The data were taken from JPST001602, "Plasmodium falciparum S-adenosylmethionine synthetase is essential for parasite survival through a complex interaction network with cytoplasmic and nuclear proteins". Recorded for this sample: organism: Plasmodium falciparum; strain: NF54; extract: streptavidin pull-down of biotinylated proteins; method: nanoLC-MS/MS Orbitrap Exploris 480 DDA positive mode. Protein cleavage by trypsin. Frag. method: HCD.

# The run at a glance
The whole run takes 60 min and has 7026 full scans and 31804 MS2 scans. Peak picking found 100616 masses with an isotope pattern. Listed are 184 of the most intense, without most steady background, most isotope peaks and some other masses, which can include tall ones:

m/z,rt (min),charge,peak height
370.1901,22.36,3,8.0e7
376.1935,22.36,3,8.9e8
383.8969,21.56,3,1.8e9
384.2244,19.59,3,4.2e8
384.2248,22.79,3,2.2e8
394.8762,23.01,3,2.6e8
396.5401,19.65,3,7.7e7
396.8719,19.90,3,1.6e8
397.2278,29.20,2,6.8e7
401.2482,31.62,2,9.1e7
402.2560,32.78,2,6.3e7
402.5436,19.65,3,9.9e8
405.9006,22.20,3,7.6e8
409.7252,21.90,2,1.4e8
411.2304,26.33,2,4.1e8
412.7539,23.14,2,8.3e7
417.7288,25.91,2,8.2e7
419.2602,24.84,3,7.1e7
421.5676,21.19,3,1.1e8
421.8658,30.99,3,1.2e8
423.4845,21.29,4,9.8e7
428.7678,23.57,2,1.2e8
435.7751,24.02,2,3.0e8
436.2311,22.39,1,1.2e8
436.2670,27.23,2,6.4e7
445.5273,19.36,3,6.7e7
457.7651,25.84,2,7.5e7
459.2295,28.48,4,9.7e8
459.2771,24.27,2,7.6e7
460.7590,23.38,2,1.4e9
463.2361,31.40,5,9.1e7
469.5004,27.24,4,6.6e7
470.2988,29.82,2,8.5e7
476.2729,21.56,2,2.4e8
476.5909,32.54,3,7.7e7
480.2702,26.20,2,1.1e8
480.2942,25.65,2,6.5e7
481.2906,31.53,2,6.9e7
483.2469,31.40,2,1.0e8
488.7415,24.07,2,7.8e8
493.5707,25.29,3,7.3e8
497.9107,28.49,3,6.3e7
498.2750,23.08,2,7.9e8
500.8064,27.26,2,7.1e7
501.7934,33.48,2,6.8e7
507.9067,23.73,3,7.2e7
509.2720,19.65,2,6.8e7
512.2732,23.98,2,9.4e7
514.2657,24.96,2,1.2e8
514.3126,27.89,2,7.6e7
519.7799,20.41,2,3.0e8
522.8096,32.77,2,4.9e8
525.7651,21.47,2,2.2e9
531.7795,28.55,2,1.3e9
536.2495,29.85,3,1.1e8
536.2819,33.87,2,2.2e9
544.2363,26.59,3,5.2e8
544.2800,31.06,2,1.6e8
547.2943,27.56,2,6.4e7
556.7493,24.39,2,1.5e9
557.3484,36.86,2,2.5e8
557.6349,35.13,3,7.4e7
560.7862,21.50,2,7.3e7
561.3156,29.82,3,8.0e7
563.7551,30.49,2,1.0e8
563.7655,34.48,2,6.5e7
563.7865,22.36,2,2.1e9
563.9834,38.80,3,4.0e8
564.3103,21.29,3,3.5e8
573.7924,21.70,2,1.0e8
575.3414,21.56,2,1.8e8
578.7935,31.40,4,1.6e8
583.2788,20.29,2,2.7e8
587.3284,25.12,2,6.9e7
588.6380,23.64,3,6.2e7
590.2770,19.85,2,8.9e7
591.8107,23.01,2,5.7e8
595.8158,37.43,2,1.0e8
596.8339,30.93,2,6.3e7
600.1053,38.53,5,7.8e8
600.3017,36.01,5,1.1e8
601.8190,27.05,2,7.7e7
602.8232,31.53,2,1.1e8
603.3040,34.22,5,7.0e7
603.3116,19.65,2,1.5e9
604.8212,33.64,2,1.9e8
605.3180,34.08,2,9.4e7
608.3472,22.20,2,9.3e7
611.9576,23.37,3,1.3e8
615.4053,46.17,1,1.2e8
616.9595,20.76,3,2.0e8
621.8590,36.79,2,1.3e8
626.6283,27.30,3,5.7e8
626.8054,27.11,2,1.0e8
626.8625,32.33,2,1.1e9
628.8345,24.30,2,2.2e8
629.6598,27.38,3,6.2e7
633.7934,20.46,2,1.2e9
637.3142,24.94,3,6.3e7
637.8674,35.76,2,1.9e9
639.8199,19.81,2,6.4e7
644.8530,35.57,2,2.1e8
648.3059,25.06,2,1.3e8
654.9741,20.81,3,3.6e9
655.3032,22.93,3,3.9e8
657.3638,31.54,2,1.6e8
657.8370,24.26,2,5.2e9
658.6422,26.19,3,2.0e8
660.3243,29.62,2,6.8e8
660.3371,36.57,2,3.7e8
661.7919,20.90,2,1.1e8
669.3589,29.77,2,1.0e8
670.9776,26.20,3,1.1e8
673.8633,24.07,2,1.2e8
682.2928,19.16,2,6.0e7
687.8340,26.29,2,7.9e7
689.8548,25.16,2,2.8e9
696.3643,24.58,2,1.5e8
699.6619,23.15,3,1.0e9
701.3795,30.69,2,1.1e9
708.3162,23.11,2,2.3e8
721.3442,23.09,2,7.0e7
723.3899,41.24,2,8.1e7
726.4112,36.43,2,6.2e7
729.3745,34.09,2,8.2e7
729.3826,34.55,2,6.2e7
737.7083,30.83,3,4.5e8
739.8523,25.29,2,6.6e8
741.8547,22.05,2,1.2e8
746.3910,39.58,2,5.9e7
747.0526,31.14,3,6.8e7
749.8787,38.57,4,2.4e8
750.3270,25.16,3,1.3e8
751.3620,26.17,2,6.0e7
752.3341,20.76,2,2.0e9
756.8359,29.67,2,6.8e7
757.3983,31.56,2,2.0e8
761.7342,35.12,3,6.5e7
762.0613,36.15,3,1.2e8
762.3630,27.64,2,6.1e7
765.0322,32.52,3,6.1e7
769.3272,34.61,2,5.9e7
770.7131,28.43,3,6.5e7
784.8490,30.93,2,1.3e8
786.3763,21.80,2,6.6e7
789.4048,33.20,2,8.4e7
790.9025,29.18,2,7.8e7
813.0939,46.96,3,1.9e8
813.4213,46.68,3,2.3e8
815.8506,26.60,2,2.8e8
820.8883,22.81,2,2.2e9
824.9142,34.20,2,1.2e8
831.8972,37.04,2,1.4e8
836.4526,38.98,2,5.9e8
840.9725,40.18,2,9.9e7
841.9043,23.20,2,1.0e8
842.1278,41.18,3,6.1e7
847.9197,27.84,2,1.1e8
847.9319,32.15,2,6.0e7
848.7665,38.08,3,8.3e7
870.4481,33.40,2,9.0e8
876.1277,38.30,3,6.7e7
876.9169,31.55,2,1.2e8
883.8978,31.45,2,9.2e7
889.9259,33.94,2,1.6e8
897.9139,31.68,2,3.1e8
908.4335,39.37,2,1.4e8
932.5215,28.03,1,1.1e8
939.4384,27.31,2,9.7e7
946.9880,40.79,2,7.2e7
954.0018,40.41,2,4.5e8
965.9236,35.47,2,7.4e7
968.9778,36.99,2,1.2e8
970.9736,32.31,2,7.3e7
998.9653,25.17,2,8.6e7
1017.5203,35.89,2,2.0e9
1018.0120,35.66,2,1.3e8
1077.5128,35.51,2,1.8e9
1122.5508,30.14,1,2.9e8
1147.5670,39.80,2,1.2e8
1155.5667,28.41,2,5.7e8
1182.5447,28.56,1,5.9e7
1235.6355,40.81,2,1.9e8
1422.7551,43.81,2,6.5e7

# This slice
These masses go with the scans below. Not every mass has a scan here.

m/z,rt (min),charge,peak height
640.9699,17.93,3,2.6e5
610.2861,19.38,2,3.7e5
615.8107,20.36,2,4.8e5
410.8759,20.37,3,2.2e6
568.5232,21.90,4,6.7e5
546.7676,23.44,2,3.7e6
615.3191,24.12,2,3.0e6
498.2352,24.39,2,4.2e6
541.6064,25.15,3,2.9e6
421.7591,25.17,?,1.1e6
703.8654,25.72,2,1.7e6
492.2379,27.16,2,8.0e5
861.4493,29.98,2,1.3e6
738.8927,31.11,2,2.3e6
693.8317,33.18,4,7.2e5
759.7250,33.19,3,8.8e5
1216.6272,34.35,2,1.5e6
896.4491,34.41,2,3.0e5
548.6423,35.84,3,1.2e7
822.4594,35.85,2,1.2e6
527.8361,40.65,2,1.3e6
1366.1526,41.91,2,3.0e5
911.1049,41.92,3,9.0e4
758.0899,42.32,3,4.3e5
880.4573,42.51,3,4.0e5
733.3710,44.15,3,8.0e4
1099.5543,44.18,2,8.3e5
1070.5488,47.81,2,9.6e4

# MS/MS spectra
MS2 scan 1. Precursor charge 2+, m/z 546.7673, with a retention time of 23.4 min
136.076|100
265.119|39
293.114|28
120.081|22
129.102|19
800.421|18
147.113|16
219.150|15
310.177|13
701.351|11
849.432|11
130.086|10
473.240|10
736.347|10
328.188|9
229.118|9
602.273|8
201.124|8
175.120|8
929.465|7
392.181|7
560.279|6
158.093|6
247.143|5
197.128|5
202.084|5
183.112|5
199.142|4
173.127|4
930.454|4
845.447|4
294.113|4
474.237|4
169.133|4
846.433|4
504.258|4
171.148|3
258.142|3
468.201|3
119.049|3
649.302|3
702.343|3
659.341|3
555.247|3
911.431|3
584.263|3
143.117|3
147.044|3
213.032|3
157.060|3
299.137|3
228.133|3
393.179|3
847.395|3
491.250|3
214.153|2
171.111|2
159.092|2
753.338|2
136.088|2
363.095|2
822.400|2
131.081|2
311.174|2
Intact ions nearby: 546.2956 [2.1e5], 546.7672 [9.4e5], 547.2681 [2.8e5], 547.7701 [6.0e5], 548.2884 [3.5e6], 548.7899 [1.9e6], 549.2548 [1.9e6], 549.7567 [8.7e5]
Candidate sequences:
  YEVVEYYK [very strong]
Identified fragments: 136.076 [imm(Y)], 265.119 [a2], 293.114 [b2], 129.102 [y1-H2O], 800.421 [y6], 147.113 [y1], 310.177 [y2], 701.351 [y5], 130.086 [y1-NH3], 473.240 [y3], 328.188 [EVV internal], 229.118 [EV internal], 201.124 [EV-CO internal], 929.465 [y7], 392.181 [b3], 199.142 [VV internal], 171.148 [VV-CO internal], 555.247 [VEYY internal], 491.250 [b4]

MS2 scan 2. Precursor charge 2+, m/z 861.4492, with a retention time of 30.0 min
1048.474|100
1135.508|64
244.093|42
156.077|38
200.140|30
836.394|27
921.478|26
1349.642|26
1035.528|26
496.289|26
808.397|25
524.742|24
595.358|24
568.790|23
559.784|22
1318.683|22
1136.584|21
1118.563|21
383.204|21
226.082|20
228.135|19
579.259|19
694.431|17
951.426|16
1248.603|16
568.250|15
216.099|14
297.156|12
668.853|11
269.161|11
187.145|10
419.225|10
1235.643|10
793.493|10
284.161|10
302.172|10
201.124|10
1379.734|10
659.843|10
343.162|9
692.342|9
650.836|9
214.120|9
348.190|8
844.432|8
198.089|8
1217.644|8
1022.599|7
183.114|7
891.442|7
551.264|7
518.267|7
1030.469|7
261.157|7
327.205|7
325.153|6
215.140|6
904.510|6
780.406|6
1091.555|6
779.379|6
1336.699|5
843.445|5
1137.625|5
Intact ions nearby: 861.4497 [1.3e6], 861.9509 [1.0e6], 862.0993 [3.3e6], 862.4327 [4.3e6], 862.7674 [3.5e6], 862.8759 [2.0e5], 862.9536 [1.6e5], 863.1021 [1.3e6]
Candidate sequences:
  ENVNENTQVVVINLH [very strong]
Identified fragments: 244.093 [b2], 156.077 [y1], 496.289 [y4], 595.358 [y5], 383.204 [y3], 226.082 [b2-H2O], 694.431 [y6], 216.099 [a2], 269.161 [y2], 793.493 [y7], 1379.734 [y12], 343.162 [b3], 1022.599 [y9], 327.205 [QVV internal], 325.153 [b3-H2O]

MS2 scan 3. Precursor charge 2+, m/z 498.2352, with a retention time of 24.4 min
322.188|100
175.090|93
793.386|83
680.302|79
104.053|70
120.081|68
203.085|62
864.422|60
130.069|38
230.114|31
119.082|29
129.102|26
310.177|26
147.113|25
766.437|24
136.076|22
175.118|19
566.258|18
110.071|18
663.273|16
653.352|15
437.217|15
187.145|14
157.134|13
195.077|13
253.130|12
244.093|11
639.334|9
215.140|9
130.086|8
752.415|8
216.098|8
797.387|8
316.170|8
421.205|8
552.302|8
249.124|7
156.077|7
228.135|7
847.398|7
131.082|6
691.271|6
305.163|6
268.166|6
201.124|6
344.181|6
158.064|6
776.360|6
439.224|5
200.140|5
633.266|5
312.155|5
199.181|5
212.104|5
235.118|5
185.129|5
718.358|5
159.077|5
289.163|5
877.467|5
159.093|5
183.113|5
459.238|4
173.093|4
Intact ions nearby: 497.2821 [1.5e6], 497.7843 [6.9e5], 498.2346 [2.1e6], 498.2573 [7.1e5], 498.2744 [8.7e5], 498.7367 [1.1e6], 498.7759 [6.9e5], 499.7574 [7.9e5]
Candidate sequences:
  MALNEDFR [very strong]
Identified fragments: 322.188 [y2], 175.090 [a2], 793.386 [y6], 680.302 [y5], 104.053 [imm(M)], 120.081 [imm(F)], 203.085 [b2], 864.422 [y7], 175.118 [y1], 566.258 [y4], 663.273 [y5-NH3], 437.217 [y3], 157.134 [AL-CO internal], 244.093 [NE internal], 216.098 [NE-CO internal], 316.170 [b3], 228.135 [LN internal], 847.398 [y7-NH3], 305.163 [y2-NH3], 776.360 [y6-NH3], 200.140 [LN-CO internal], 185.129 [AL internal]

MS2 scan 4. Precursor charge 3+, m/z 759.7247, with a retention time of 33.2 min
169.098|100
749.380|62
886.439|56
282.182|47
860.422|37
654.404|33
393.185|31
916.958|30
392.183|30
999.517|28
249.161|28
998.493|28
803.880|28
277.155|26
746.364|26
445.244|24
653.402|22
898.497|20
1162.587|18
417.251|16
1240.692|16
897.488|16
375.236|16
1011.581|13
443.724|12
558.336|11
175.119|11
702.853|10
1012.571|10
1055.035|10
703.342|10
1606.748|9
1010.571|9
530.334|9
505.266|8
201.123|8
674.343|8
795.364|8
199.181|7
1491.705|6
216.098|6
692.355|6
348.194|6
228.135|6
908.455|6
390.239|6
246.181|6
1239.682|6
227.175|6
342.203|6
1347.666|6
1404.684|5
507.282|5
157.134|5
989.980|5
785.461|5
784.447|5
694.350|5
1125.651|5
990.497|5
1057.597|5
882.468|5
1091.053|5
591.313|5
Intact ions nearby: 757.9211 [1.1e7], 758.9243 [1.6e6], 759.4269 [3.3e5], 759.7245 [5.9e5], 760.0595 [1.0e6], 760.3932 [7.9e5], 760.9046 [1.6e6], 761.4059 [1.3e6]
Candidate sequences:
  PAIYLLDSGGQYLHGTTDVTR [very strong]
Identified fragments: 169.098 [b2], 749.380 [y7], 886.439 [y8], 282.182 [b3], 860.422 [y16^2], 916.958 [y17^2], 999.517 [y9], 249.161 [IY-CO internal], 998.493 [y18^2], 803.880 [y15^2], 277.155 [IY internal], 746.364 [y14^2], 445.244 [b4], 653.402 [b6-H2O], 1162.587 [y10], 417.251 [a4], 375.236 [y3], 443.724 [y8^2], 558.336 [b5], 175.119 [y1], 702.853 [y13^2], 1055.035 [y19^2], 1606.748 [y15], 530.334 [a5], 505.266 [YLLD internal], 201.123 [VT internal], 674.343 [y12^2], 795.364 [y15-NH3^2], 199.181 [LL-CO internal], 1491.705 [y14], 692.355 [y6], 348.194 [AIY internal], 908.455 [y17-NH3^2], 390.239 [IYL internal], 227.175 [LL internal], 342.203 [LLD internal], 1347.666 [y12], 1404.684 [y13], 989.980 [y18-NH3^2], 591.313 [y5]

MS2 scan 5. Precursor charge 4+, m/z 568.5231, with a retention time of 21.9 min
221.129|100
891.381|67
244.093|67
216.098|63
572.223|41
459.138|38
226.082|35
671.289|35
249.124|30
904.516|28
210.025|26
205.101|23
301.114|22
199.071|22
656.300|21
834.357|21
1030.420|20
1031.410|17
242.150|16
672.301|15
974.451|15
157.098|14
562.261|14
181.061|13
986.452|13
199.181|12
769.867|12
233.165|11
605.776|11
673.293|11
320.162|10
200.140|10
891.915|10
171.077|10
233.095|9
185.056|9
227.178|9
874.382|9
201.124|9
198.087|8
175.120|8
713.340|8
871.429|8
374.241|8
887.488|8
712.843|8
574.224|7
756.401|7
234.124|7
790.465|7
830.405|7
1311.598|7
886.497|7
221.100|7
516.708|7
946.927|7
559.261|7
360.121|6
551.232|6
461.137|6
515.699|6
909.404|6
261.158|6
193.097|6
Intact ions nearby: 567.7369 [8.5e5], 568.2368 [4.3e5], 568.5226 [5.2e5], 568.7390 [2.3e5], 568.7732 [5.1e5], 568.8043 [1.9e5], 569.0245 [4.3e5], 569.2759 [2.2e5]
Candidate sequences:
  TFLQNENITSHDDGTSHNLK [very strong]
Identified fragments: 221.129 [a2], 249.124 [b2], 656.300 [y12^2], 562.261 [y10^2], 986.452 [y9], 769.867 [y14^2], 605.776 [y11^2], 713.340 [y13^2+i], 871.429 [y8], 374.241 [y3], 712.843 [y13^2], 756.401 [y7], 1311.598 [y12], 946.927 [y17-NH3^2]

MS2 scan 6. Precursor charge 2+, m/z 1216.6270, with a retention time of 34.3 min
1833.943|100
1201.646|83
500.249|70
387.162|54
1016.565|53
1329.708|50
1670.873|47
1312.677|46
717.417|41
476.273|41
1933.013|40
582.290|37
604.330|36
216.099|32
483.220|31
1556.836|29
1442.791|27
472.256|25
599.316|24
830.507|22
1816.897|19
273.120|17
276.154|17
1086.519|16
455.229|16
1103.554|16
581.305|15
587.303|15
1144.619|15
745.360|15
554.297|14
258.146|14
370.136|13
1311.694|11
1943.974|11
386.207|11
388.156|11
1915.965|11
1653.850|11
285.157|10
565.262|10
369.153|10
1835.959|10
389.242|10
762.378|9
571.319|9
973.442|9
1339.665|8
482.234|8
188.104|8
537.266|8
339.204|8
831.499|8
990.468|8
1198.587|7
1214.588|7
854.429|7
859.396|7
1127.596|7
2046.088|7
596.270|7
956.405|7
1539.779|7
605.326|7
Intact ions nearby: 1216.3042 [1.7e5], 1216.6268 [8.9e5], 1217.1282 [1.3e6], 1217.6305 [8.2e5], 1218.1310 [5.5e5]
Candidate sequences:
  NTGNIVYNNIQGQGELLQSIEK [very strong]
Identified fragments: 1833.943 [y16], 1201.646 [y11], 500.249 [b5], 387.162 [b4], 1016.565 [y9], 1329.708 [y12], 1670.873 [y15], 1312.677 [y12-NH3], 717.417 [y6], 476.273 [y4], 1933.013 [y17], 582.290 [b6-NH3], 604.330 [y5], 216.099 [b2], 483.220 [b5-NH3], 1556.836 [y14], 1442.791 [y13], 472.256 [a5], 599.316 [b6], 830.507 [y7], 1816.897 [y16-NH3], 273.120 [b3], 276.154 [y2], 1086.519 [b10-NH3], 1103.554 [b10], 581.305 [b6-H2O], 587.303 [y5-NH3], 1144.619 [y10], 745.360 [b7-NH3], 258.146 [y2-H2O], 370.136 [b4-NH3], 1311.694 [y12-H2O], 386.207 [TGNI internal], 1915.965 [y17-NH3], 1653.850 [y15-NH3], 285.157 [GNI internal], 369.153 [b4-H2O], 389.242 [y3], 762.378 [b7], 571.319 [a6], 973.442 [b9-NH3], 482.234 [b5-H2O], 188.104 [a2], 990.468 [b9], 1214.588 [b11-NH3], 859.396 [b8-NH3], 1127.596 [y10-NH3], 2046.088 [y18]

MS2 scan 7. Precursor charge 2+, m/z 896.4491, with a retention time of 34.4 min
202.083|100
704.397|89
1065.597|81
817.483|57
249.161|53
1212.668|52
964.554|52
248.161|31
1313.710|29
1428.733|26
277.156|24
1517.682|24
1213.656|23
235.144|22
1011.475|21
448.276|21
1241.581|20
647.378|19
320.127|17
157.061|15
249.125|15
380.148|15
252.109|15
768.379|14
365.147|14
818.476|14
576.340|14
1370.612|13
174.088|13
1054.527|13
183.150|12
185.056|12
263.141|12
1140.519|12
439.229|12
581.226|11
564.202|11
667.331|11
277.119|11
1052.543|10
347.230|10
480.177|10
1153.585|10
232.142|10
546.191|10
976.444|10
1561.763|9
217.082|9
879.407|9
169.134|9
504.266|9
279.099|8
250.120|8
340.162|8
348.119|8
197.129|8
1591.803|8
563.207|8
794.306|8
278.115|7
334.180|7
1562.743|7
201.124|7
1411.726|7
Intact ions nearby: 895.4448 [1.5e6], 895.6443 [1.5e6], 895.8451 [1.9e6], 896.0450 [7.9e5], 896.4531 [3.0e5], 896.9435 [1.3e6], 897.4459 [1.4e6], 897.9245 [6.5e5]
Candidate sequences: not identified

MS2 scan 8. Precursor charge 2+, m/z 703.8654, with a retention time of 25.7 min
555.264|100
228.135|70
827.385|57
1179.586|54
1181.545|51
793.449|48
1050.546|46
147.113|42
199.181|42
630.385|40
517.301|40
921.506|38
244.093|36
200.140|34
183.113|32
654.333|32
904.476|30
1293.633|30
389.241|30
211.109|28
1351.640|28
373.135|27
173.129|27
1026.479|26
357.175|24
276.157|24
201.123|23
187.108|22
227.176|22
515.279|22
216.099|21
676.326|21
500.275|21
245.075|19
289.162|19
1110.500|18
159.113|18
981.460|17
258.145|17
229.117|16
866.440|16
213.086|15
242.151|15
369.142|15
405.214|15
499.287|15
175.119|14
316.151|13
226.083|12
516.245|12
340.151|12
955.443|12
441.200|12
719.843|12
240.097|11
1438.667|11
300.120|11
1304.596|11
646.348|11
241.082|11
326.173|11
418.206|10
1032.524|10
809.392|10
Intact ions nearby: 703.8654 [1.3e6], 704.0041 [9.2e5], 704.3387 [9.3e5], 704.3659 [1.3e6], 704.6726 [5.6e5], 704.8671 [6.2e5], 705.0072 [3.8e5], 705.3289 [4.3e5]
Candidate sequences:
  INEEQYIQLEK [very strong]
Identified fragments: 228.135 [b2], 1179.586 [y9], 793.449 [y6], 1050.546 [y8], 147.113 [y1], 630.385 [y5], 517.301 [y4], 921.506 [y7], 244.093 [NE internal], 200.140 [a2], 904.476 [y7-NH3], 1293.633 [y10], 389.241 [y3], 211.109 [b2-NH3], 373.135 [NEE internal], 357.175 [b3], 276.157 [y2], 216.099 [NE-CO internal], 500.275 [y4-NH3], 258.145 [y2-H2O], 242.151 [IQ internal], 405.214 [QYI internal], 499.287 [y4-H2O], 226.083 [NE-H2O internal], 340.151 [b3-NH3], 1032.524 [y8-H2O]

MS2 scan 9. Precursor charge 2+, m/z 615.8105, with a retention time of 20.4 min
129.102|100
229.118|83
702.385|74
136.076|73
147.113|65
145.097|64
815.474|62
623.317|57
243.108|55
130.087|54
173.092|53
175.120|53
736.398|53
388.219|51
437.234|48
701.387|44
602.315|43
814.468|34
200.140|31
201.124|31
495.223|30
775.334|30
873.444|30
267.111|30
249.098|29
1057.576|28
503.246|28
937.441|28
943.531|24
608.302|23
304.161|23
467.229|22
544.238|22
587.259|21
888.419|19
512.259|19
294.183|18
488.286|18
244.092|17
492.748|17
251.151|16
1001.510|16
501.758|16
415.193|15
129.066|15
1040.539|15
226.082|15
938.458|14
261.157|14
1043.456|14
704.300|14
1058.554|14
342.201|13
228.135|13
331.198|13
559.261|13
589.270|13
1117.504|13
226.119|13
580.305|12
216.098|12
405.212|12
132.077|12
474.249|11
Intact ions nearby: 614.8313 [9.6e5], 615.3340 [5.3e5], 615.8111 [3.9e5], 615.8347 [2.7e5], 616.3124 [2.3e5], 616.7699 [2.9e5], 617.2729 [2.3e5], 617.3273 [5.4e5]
Candidate sequences:
  LDEHLSNQFK [very strong]
Identified fragments: 129.102 [y1-H2O], 229.118 [b2], 147.113 [y1], 623.317 [y5], 130.087 [y1-NH3], 736.398 [y6], 437.234 [y7^2], 201.124 [a2], 495.223 [b4], 873.444 [y7], 937.441 [b8], 608.302 [b5], 467.229 [a4], 294.183 [y2], 492.748 [y8-H2O^2], 501.758 [y8^2], 559.261 [y9^2], 405.212 [y3-NH3]

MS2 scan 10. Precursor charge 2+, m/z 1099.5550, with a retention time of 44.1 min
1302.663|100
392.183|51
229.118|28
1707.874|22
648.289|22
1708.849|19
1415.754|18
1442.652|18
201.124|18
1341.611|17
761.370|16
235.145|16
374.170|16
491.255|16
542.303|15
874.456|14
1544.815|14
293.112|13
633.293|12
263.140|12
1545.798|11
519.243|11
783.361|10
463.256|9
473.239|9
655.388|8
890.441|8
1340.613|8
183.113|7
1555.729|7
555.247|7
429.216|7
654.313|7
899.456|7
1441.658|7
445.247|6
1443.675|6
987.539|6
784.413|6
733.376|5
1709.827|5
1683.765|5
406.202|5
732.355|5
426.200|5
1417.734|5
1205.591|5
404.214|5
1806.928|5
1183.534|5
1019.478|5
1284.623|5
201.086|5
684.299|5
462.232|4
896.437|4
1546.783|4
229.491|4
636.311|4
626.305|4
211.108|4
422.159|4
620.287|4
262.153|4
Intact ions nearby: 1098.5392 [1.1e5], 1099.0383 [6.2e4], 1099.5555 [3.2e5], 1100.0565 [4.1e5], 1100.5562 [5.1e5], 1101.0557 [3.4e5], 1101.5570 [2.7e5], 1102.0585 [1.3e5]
Candidate sequences:
  EVYVYELPSMLLIEDQEK [very strong]
Identified fragments: 1302.663 [y11], 392.183 [b3], 229.118 [b2], 1707.874 [y14], 648.289 [y5], 1415.754 [y12], 201.124 [a2], 761.370 [y6], 235.145 [VY-CO internal], 374.170 [b3-H2O], 491.255 [b4], 542.303 [PSMLL internal], 874.456 [y7], 1544.815 [y13], 293.112 [YE internal], 263.140 [VY internal], 519.243 [y4], 783.361 [b6], 463.256 [a4], 473.239 [b4-H2O], 655.388 [PSMLLI internal], 555.247 [YVYE internal], 429.216 [LPSM internal], 654.313 [b5], 445.247 [SMLL internal], 987.539 [y8], 406.202 [YEL internal], 1205.591 [y10], 404.214 [y3], 1806.928 [y15], 896.437 [b7], 636.311 [b5-H2O], 211.108 [b2-H2O]

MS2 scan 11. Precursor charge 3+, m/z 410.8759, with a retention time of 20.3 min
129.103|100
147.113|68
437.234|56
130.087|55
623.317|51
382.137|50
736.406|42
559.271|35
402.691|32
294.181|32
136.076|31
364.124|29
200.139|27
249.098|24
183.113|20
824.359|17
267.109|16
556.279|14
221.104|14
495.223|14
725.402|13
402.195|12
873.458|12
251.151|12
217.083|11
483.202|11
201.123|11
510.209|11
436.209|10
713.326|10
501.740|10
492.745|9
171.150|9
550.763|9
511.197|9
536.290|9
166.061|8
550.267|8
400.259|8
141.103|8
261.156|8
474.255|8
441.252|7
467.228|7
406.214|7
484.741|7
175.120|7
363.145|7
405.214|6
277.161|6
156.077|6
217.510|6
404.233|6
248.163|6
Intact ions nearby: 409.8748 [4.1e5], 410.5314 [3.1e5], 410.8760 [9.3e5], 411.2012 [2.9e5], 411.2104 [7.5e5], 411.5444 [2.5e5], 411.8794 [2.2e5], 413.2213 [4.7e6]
Same neutral mass as scan 9, at another charge and at about the same time. The peaks in common include that scan's b4, y1, y2, y5, y6, y7, y7^2 and y9^2.
Candidate sequences:
  LDEHLSNQFK [very strong]
Identified fragments: 129.103 [y1-H2O], 147.113 [y1], 437.234 [y7^2], 130.087 [y1-NH3], 623.317 [y5], 382.137 [DEH internal], 736.406 [y6], 559.271 [y9^2], 294.181 [y2], 364.124 [DEH-H2O internal], 249.098 [EH-H2O internal], 267.109 [EH internal], 495.223 [b4], 873.458 [y7], 251.151 [HL internal], 201.123 [a2], 492.745 [y8-H2O^2], 550.763 [y9-NH3^2], 536.290 [y4], 550.267 [y9-H2O^2], 467.228 [a4], 405.214 [y3-NH3], 404.233 [y3-H2O]

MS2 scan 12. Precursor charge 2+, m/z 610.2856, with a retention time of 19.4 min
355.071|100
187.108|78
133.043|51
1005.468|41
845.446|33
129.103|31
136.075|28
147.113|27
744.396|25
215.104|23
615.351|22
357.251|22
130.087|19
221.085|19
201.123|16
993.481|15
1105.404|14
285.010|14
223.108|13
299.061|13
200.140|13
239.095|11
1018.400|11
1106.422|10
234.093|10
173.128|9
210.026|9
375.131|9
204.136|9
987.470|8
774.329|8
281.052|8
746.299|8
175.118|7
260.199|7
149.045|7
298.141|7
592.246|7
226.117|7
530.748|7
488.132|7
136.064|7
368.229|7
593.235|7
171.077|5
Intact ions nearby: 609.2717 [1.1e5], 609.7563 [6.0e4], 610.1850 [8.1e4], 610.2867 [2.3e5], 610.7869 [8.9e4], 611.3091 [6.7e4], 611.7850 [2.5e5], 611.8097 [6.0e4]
Candidate sequences:
  DVC[+57.0215]TEGSNPLK [very strong]
Identified fragments: 187.108 [a2], 133.043 [imm(C(cam))], 1005.468 [y9], 845.446 [y8], 129.103 [y1-H2O], 147.113 [y1], 744.396 [y7], 215.104 [b2], 615.351 [y6], 357.251 [y3], 130.087 [y1-NH3], 375.131 [b3], 987.470 [y9-H2O], 260.199 [y2]

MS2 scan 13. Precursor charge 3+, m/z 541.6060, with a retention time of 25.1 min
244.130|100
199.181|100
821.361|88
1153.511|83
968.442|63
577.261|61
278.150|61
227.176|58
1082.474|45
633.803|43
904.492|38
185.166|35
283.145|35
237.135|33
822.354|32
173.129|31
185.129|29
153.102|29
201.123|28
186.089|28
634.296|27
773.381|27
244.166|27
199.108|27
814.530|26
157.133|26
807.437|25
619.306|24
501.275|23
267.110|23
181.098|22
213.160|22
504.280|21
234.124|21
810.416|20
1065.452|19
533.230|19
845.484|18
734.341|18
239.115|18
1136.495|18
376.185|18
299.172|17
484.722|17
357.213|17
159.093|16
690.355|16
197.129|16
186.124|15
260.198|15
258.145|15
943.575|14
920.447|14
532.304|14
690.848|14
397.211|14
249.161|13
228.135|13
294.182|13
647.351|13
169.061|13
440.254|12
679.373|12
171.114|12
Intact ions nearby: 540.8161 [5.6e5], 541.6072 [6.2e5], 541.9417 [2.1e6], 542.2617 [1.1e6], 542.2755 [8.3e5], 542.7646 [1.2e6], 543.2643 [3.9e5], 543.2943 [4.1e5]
Candidate sequences:
  SGVIIANFSDDKNDK [very strong]
Identified fragments: 244.130 [b3], 821.361 [y7], 1153.511 [y10], 968.442 [y8], 577.261 [y10^2], 1082.474 [y9], 633.803 [y11^2], 619.306 [y5], 504.280 [y4], 1065.452 [y9-NH3], 533.230 [y9-NH3^2], 734.341 [y6], 1136.495 [y10-NH3], 376.185 [y3], 299.172 [IAN internal], 484.722 [y8^2], 357.213 [b4], 690.355 [y12^2]

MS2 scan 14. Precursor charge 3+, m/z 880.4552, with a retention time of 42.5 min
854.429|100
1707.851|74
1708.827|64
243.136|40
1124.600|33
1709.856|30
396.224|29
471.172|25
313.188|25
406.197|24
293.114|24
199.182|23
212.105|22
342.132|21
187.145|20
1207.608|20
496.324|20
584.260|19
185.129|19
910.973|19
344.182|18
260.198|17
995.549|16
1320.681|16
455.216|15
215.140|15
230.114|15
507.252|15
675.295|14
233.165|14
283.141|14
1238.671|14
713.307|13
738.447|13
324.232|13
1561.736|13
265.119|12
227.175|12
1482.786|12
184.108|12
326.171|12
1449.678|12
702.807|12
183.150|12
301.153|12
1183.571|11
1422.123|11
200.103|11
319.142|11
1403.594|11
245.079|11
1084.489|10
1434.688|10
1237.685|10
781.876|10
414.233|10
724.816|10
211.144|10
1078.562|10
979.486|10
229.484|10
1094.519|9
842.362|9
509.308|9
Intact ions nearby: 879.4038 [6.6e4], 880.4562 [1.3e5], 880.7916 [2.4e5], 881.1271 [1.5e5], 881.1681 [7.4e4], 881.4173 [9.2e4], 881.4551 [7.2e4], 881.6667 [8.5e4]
Candidate sequences:
  IAQTIEYLPEDEIEEQLEHVIK [very strong]
Identified fragments: 854.429 [y14^2], 1707.851 [y14], 1124.600 [y9], 396.224 [b4-H2O], 471.172 [PEDE internal], 313.188 [b3], 406.197 [IEY internal], 342.132 [PED internal], 496.324 [y4], 584.260 [PEDEI internal], 185.129 [b2], 910.973 [y15^2], 344.182 [TIE internal], 260.198 [y2], 995.549 [y8], 455.216 [LPED internal], 283.141 [AQT-H2O internal], 738.447 [y6], 326.171 [TIE-H2O internal], 301.153 [AQT internal], 1237.685 [y10], 414.233 [b4], 509.308 [b5-H2O]

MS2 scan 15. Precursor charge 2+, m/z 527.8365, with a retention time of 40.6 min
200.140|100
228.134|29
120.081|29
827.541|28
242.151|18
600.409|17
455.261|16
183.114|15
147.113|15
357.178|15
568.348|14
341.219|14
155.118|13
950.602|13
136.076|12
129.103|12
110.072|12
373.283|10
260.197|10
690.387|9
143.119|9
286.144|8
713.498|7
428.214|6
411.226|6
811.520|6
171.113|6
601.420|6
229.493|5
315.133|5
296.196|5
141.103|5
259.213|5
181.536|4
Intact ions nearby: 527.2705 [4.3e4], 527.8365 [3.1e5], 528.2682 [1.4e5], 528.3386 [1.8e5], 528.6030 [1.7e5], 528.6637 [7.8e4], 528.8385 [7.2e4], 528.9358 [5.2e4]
Candidate sequences:
  NINILNILK [very strong]
Identified fragments: 200.140 [a2], 228.134 [b2], 827.541 [y7], 600.409 [y5], 455.261 [b4], 147.113 [y1], 568.348 [b5], 341.219 [INI internal], 129.103 [y1-H2O], 373.283 [y3], 260.197 [y2], 713.498 [y6]

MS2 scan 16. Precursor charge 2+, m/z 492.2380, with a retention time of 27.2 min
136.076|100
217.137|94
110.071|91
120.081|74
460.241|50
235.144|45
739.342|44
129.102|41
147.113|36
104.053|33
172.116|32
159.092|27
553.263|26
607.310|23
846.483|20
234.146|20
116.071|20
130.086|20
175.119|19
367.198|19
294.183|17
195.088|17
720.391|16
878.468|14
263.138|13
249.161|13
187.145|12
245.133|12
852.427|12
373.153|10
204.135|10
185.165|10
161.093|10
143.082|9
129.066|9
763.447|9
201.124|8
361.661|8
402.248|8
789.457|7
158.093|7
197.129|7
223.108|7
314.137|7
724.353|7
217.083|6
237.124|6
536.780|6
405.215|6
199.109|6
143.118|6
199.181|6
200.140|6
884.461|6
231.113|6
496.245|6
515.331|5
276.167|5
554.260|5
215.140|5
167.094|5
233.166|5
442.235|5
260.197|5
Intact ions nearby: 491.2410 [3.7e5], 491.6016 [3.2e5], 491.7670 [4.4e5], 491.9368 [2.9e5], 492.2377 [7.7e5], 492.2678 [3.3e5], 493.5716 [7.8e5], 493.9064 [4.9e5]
Candidate sequences:
  MLWGEYGK [very strong]
Identified fragments: 136.076 [imm(Y)], 217.137 [a2], 739.342 [y6], 129.102 [y1-H2O], 147.113 [y1], 104.053 [imm(M)], 159.092 [imm(W)], 553.263 [y5], 130.086 [y1-NH3], 367.198 [y3], 245.133 [b2], 852.427 [y7], 373.153 [WGE internal], 204.135 [y2], 361.661 [y6-NH3^2], 496.245 [y4]

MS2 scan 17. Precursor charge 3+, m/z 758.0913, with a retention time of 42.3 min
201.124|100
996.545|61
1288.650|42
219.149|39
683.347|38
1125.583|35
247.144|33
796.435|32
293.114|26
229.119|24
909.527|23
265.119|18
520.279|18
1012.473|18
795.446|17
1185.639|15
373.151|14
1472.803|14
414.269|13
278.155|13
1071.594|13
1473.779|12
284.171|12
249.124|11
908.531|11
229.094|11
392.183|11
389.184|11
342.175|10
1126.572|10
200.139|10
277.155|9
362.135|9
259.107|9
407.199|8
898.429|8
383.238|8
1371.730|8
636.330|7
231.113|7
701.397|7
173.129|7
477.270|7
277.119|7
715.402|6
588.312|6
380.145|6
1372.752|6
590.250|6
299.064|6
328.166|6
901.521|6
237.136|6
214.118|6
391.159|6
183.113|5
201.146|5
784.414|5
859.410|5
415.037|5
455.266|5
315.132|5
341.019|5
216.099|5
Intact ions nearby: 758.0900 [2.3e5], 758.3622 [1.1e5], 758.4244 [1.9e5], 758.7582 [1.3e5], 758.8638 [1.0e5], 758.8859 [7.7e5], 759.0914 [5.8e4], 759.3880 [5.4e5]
Candidate sequences:
  VFVNNLLTSVNYINNAIVHK [strong]
Identified fragments: 219.149 [a2], 247.144 [b2], 795.446 [y7], 1185.639 [y10], 1071.594 [y9], 284.171 [y2], 908.531 [y8], 383.238 [y3], 1371.730 [y12], 901.521 [b8]
Likely also present: DIYESLLYLEMK, charge 2, m/z 758.89; its peaks: 229.119 [b2], 278.155 [y2], 392.183 [b3], 520.279 [y4], 683.347 [y5], 996.545 [y8], 1125.583 [y9], 1288.650 [y10]

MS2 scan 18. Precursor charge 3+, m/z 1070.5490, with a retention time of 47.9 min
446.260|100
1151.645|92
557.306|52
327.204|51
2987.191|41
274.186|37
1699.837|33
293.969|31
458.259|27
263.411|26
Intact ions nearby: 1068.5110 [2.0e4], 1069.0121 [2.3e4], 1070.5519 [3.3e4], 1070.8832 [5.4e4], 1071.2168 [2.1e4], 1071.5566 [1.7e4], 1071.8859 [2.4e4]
Candidate sequences:
  VINLPLDSMAAPWETGDTFPDVVAIAPDVR [weak]
Identified fragments: 1151.645 [y11], 557.306 [y5], 327.204 [b3], 274.186 [y2]

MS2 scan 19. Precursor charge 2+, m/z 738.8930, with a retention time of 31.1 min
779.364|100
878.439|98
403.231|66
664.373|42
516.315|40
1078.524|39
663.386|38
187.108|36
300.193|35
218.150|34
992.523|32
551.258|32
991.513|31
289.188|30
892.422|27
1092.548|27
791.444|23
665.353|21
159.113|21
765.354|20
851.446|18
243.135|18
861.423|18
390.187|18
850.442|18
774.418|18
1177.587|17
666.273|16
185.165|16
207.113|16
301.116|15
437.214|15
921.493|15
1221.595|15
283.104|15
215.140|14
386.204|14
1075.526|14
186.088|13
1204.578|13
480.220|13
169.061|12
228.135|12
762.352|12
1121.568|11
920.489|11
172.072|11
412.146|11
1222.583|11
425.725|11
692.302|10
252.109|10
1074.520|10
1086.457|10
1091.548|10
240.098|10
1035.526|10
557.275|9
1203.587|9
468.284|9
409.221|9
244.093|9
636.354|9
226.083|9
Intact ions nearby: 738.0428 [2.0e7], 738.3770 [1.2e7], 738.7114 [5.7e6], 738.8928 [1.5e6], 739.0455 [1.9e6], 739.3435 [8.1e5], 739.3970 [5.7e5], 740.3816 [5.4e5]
Candidate sequences:
  SVLVSVLSAC[+57.0215]GQEK [strong]
Identified fragments: 1078.524 [y10], 187.108 [b2], 300.193 [b3], 892.422 [y8], 159.113 [a2], 1177.587 [y11], 386.204 [y3-H2O], 692.302 [y6], 468.284 [b5-H2O]

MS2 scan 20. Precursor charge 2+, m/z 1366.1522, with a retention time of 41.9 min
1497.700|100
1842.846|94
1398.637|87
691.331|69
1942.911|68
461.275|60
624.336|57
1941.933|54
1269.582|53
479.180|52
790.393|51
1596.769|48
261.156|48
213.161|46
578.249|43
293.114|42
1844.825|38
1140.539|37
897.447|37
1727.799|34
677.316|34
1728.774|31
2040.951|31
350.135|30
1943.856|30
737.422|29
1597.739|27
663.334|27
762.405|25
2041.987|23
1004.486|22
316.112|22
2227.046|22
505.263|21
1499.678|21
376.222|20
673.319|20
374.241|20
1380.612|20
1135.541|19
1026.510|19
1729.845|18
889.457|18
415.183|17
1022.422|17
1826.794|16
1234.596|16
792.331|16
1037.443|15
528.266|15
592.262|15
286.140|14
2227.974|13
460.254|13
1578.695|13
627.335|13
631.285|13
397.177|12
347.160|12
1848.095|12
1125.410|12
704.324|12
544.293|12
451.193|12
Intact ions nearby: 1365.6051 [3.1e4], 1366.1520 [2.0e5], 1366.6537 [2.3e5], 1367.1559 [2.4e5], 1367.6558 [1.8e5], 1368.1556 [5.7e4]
Candidate sequences:
  LVYEGEVVDMVVEENEC[+57.0215]LYSLNK [very strong]
Identified fragments: 1497.700 [y12], 1842.846 [y15], 1398.637 [y11], 691.331 [b6], 461.275 [y4], 624.336 [y5], 1269.582 [y10], 479.180 [YEGE internal], 790.393 [b7], 1596.769 [y13], 261.156 [y2], 213.161 [b2], 293.114 [YE internal], 1140.539 [y9], 897.447 [y7], 1727.799 [y14], 2040.951 [y17], 350.135 [YEG internal], 737.422 [y6], 663.334 [a6], 762.405 [a7], 1004.486 [b9], 316.112 [EGE internal], 2227.046 [y19], 505.263 [b4], 376.222 [b3], 673.319 [b6-H2O], 374.241 [y3], 1380.612 [y11-H2O], 1135.541 [b10], 1026.510 [y8], 889.457 [b8], 415.183 [EGEV internal], 1234.596 [b11], 286.140 [GEV internal]

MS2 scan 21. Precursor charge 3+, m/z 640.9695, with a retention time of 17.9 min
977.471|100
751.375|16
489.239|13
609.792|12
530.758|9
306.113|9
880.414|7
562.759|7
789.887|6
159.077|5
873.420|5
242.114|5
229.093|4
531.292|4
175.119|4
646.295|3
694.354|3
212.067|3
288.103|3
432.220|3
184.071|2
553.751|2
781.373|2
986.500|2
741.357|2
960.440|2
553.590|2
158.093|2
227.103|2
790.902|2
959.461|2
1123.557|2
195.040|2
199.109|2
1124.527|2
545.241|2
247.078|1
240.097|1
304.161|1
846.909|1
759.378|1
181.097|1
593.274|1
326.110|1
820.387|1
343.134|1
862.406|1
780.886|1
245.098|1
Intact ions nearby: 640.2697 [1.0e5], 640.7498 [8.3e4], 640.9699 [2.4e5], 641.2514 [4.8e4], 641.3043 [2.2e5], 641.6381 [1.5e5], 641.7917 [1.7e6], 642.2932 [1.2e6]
Candidate sequences:
  NNNPTQEHININENNR [very strong]
Identified fragments: 789.887 [y13^2], 873.420 [y7], 229.093 [b2], 175.119 [y1], 646.295 [y5], 212.067 [b2-NH3], 781.373 [y13-NH3^2], 986.500 [y8], 741.357 [y12^2], 158.093 [y1-NH3], 1123.557 [y9], 846.909 [y14^2], 759.378 [y6], 326.110 [b3-NH3], 343.134 [b3], 780.886 [y13-H2O^2]
Likely also present: SAM[+15.9949]PEGYVQER, charge 2, m/z 641.79; its peaks: 159.077 [b2], 304.161 [y2], 306.113 [b3], 432.220 [y3], 531.292 [y4], 694.354 [y5], 751.375 [y6], 880.414 [y7], 977.471 [y8]

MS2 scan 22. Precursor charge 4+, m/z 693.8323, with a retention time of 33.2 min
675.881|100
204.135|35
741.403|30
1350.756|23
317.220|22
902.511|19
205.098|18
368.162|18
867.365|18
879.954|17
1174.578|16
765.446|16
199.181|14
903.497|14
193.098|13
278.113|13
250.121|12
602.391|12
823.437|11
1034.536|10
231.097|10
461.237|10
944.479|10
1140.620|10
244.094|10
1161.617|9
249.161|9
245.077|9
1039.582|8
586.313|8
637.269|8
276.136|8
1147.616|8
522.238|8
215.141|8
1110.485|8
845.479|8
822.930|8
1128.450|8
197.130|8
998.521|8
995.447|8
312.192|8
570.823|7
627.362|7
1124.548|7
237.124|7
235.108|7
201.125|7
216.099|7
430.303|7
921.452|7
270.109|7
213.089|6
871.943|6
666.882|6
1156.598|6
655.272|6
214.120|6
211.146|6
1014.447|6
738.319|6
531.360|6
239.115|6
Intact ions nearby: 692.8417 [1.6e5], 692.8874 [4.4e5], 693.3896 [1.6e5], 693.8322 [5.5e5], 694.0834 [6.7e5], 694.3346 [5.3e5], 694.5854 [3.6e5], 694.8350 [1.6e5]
Candidate sequences:
  FGYATDETENYMPLTHHYATLLGK [very strong]
Identified fragments: 675.881 [y12^2], 204.135 [y2], 741.403 [y13^2], 1350.756 [y12], 317.220 [y3], 902.511 [y8], 205.098 [b2], 368.162 [b3], 867.365 [b8-H2O], 879.954 [y15^2], 765.446 [y7], 278.113 [NY internal], 250.121 [NY-CO internal], 602.391 [y6], 823.437 [y14^2+i], 231.097 [ET internal], 944.479 [y16^2], 1140.620 [y10], 244.094 [EN internal], 245.077 [DE internal], 1039.582 [y9], 586.313 [PLTHH internal], 637.269 [b6-H2O], 522.238 [b5-H2O], 215.141 [LT internal], 822.930 [y14^2], 1128.450 [b10], 197.130 [LT-H2O internal], 312.192 [PLT internal], 570.823 [y10^2], 627.362 [y11^2], 235.108 [YA internal], 216.099 [EN-CO internal], 430.303 [y4], 213.089 [ET-H2O internal], 666.882 [y12-H2O^2], 655.272 [b6], 211.146 [PL internal], 531.360 [y5], 239.115 [TH internal]

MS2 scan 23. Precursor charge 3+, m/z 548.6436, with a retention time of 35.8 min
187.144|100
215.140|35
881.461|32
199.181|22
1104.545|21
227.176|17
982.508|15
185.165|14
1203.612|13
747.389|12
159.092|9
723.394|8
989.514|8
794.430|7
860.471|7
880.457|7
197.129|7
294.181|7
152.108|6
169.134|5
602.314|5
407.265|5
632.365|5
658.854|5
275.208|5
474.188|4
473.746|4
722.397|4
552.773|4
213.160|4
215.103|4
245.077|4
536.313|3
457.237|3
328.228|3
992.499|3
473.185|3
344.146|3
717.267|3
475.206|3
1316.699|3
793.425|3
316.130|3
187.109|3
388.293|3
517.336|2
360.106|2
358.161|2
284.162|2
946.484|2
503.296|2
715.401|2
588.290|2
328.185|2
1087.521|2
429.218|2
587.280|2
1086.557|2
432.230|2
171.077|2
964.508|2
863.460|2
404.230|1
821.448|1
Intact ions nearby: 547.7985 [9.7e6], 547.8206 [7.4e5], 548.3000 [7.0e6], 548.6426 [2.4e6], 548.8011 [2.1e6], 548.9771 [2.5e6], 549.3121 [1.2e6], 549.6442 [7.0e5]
Candidate sequences:
  TLILVDEIDDEIKK [very strong]
Identified fragments: 187.144 [a2], 215.140 [b2], 199.181 [LI-CO internal], 1104.545 [y9], 227.176 [LI internal], 185.165 [LV-CO internal], 1203.612 [y10], 747.389 [y6], 989.514 [y8], 860.471 [y7], 197.129 [b2-H2O], 602.314 [y10^2], 632.365 [y5], 658.854 [y11^2], 275.208 [y2], 552.773 [y9^2], 213.160 [LV internal], 215.103 [VD internal], 245.077 [DE internal], 328.228 [b3], 344.146 [VDE internal], 1316.699 [y11], 187.109 [VD-CO internal], 388.293 [y3], 517.336 [y4], 360.106 [DDE internal], 358.161 [DEI internal], 715.401 [y12^2], 328.185 [LVD internal], 1087.521 [y9-NH3]
Likely also present: LTSAWELFK, charge 2, m/z 547.80; its peaks: 294.181 [y2], 407.265 [y3], 536.313 [y4], 793.425 [y6], 880.457 [y7]

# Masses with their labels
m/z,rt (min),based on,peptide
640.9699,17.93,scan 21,NNNPTQEHININENNR
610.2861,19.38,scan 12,DVC[+57.0215]TEGSNPLK
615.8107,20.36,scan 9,LDEHLSNQFK
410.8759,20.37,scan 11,LDEHLSNQFK
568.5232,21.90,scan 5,TFLQNENITSHDDGTSHNLK
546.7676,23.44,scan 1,YEVVEYYK
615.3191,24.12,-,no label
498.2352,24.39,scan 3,MALNEDFR
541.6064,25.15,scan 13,SGVIIANFSDDKNDK
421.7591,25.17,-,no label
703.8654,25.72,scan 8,INEEQYIQLEK
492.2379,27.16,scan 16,MLWGEYGK
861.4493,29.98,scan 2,ENVNENTQVVVINLH
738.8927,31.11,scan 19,SVLVSVLSAC[+57.0215]GQEK
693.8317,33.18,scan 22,FGYATDETENYMPLTHHYATLLGK
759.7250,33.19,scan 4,PAIYLLDSGGQYLHGTTDVTR
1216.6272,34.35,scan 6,NTGNIVYNNIQGQGELLQSIEK
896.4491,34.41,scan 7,no label
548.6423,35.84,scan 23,TLILVDEIDDEIKK
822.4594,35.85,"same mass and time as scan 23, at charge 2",TLILVDEIDDEIKK
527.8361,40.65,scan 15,NINILNILK
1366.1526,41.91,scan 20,LVYEGEVVDMVVEENEC[+57.0215]LYSLNK
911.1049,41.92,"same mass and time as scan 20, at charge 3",LVYEGEVVDMVVEENEC[+57.0215]LYSLNK
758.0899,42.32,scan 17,VFVNNLLTSVNYINNAIVHK
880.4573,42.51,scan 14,IAQTIEYLPEDEIEEQLEHVIK
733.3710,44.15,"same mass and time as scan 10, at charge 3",EVYVYELPSMLLIEDQEK
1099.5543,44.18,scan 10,EVYVYELPSMLLIEDQEK
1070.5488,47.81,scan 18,VINLPLDSMAAPWETGDTFPDVVAIAPDVR (uncertain)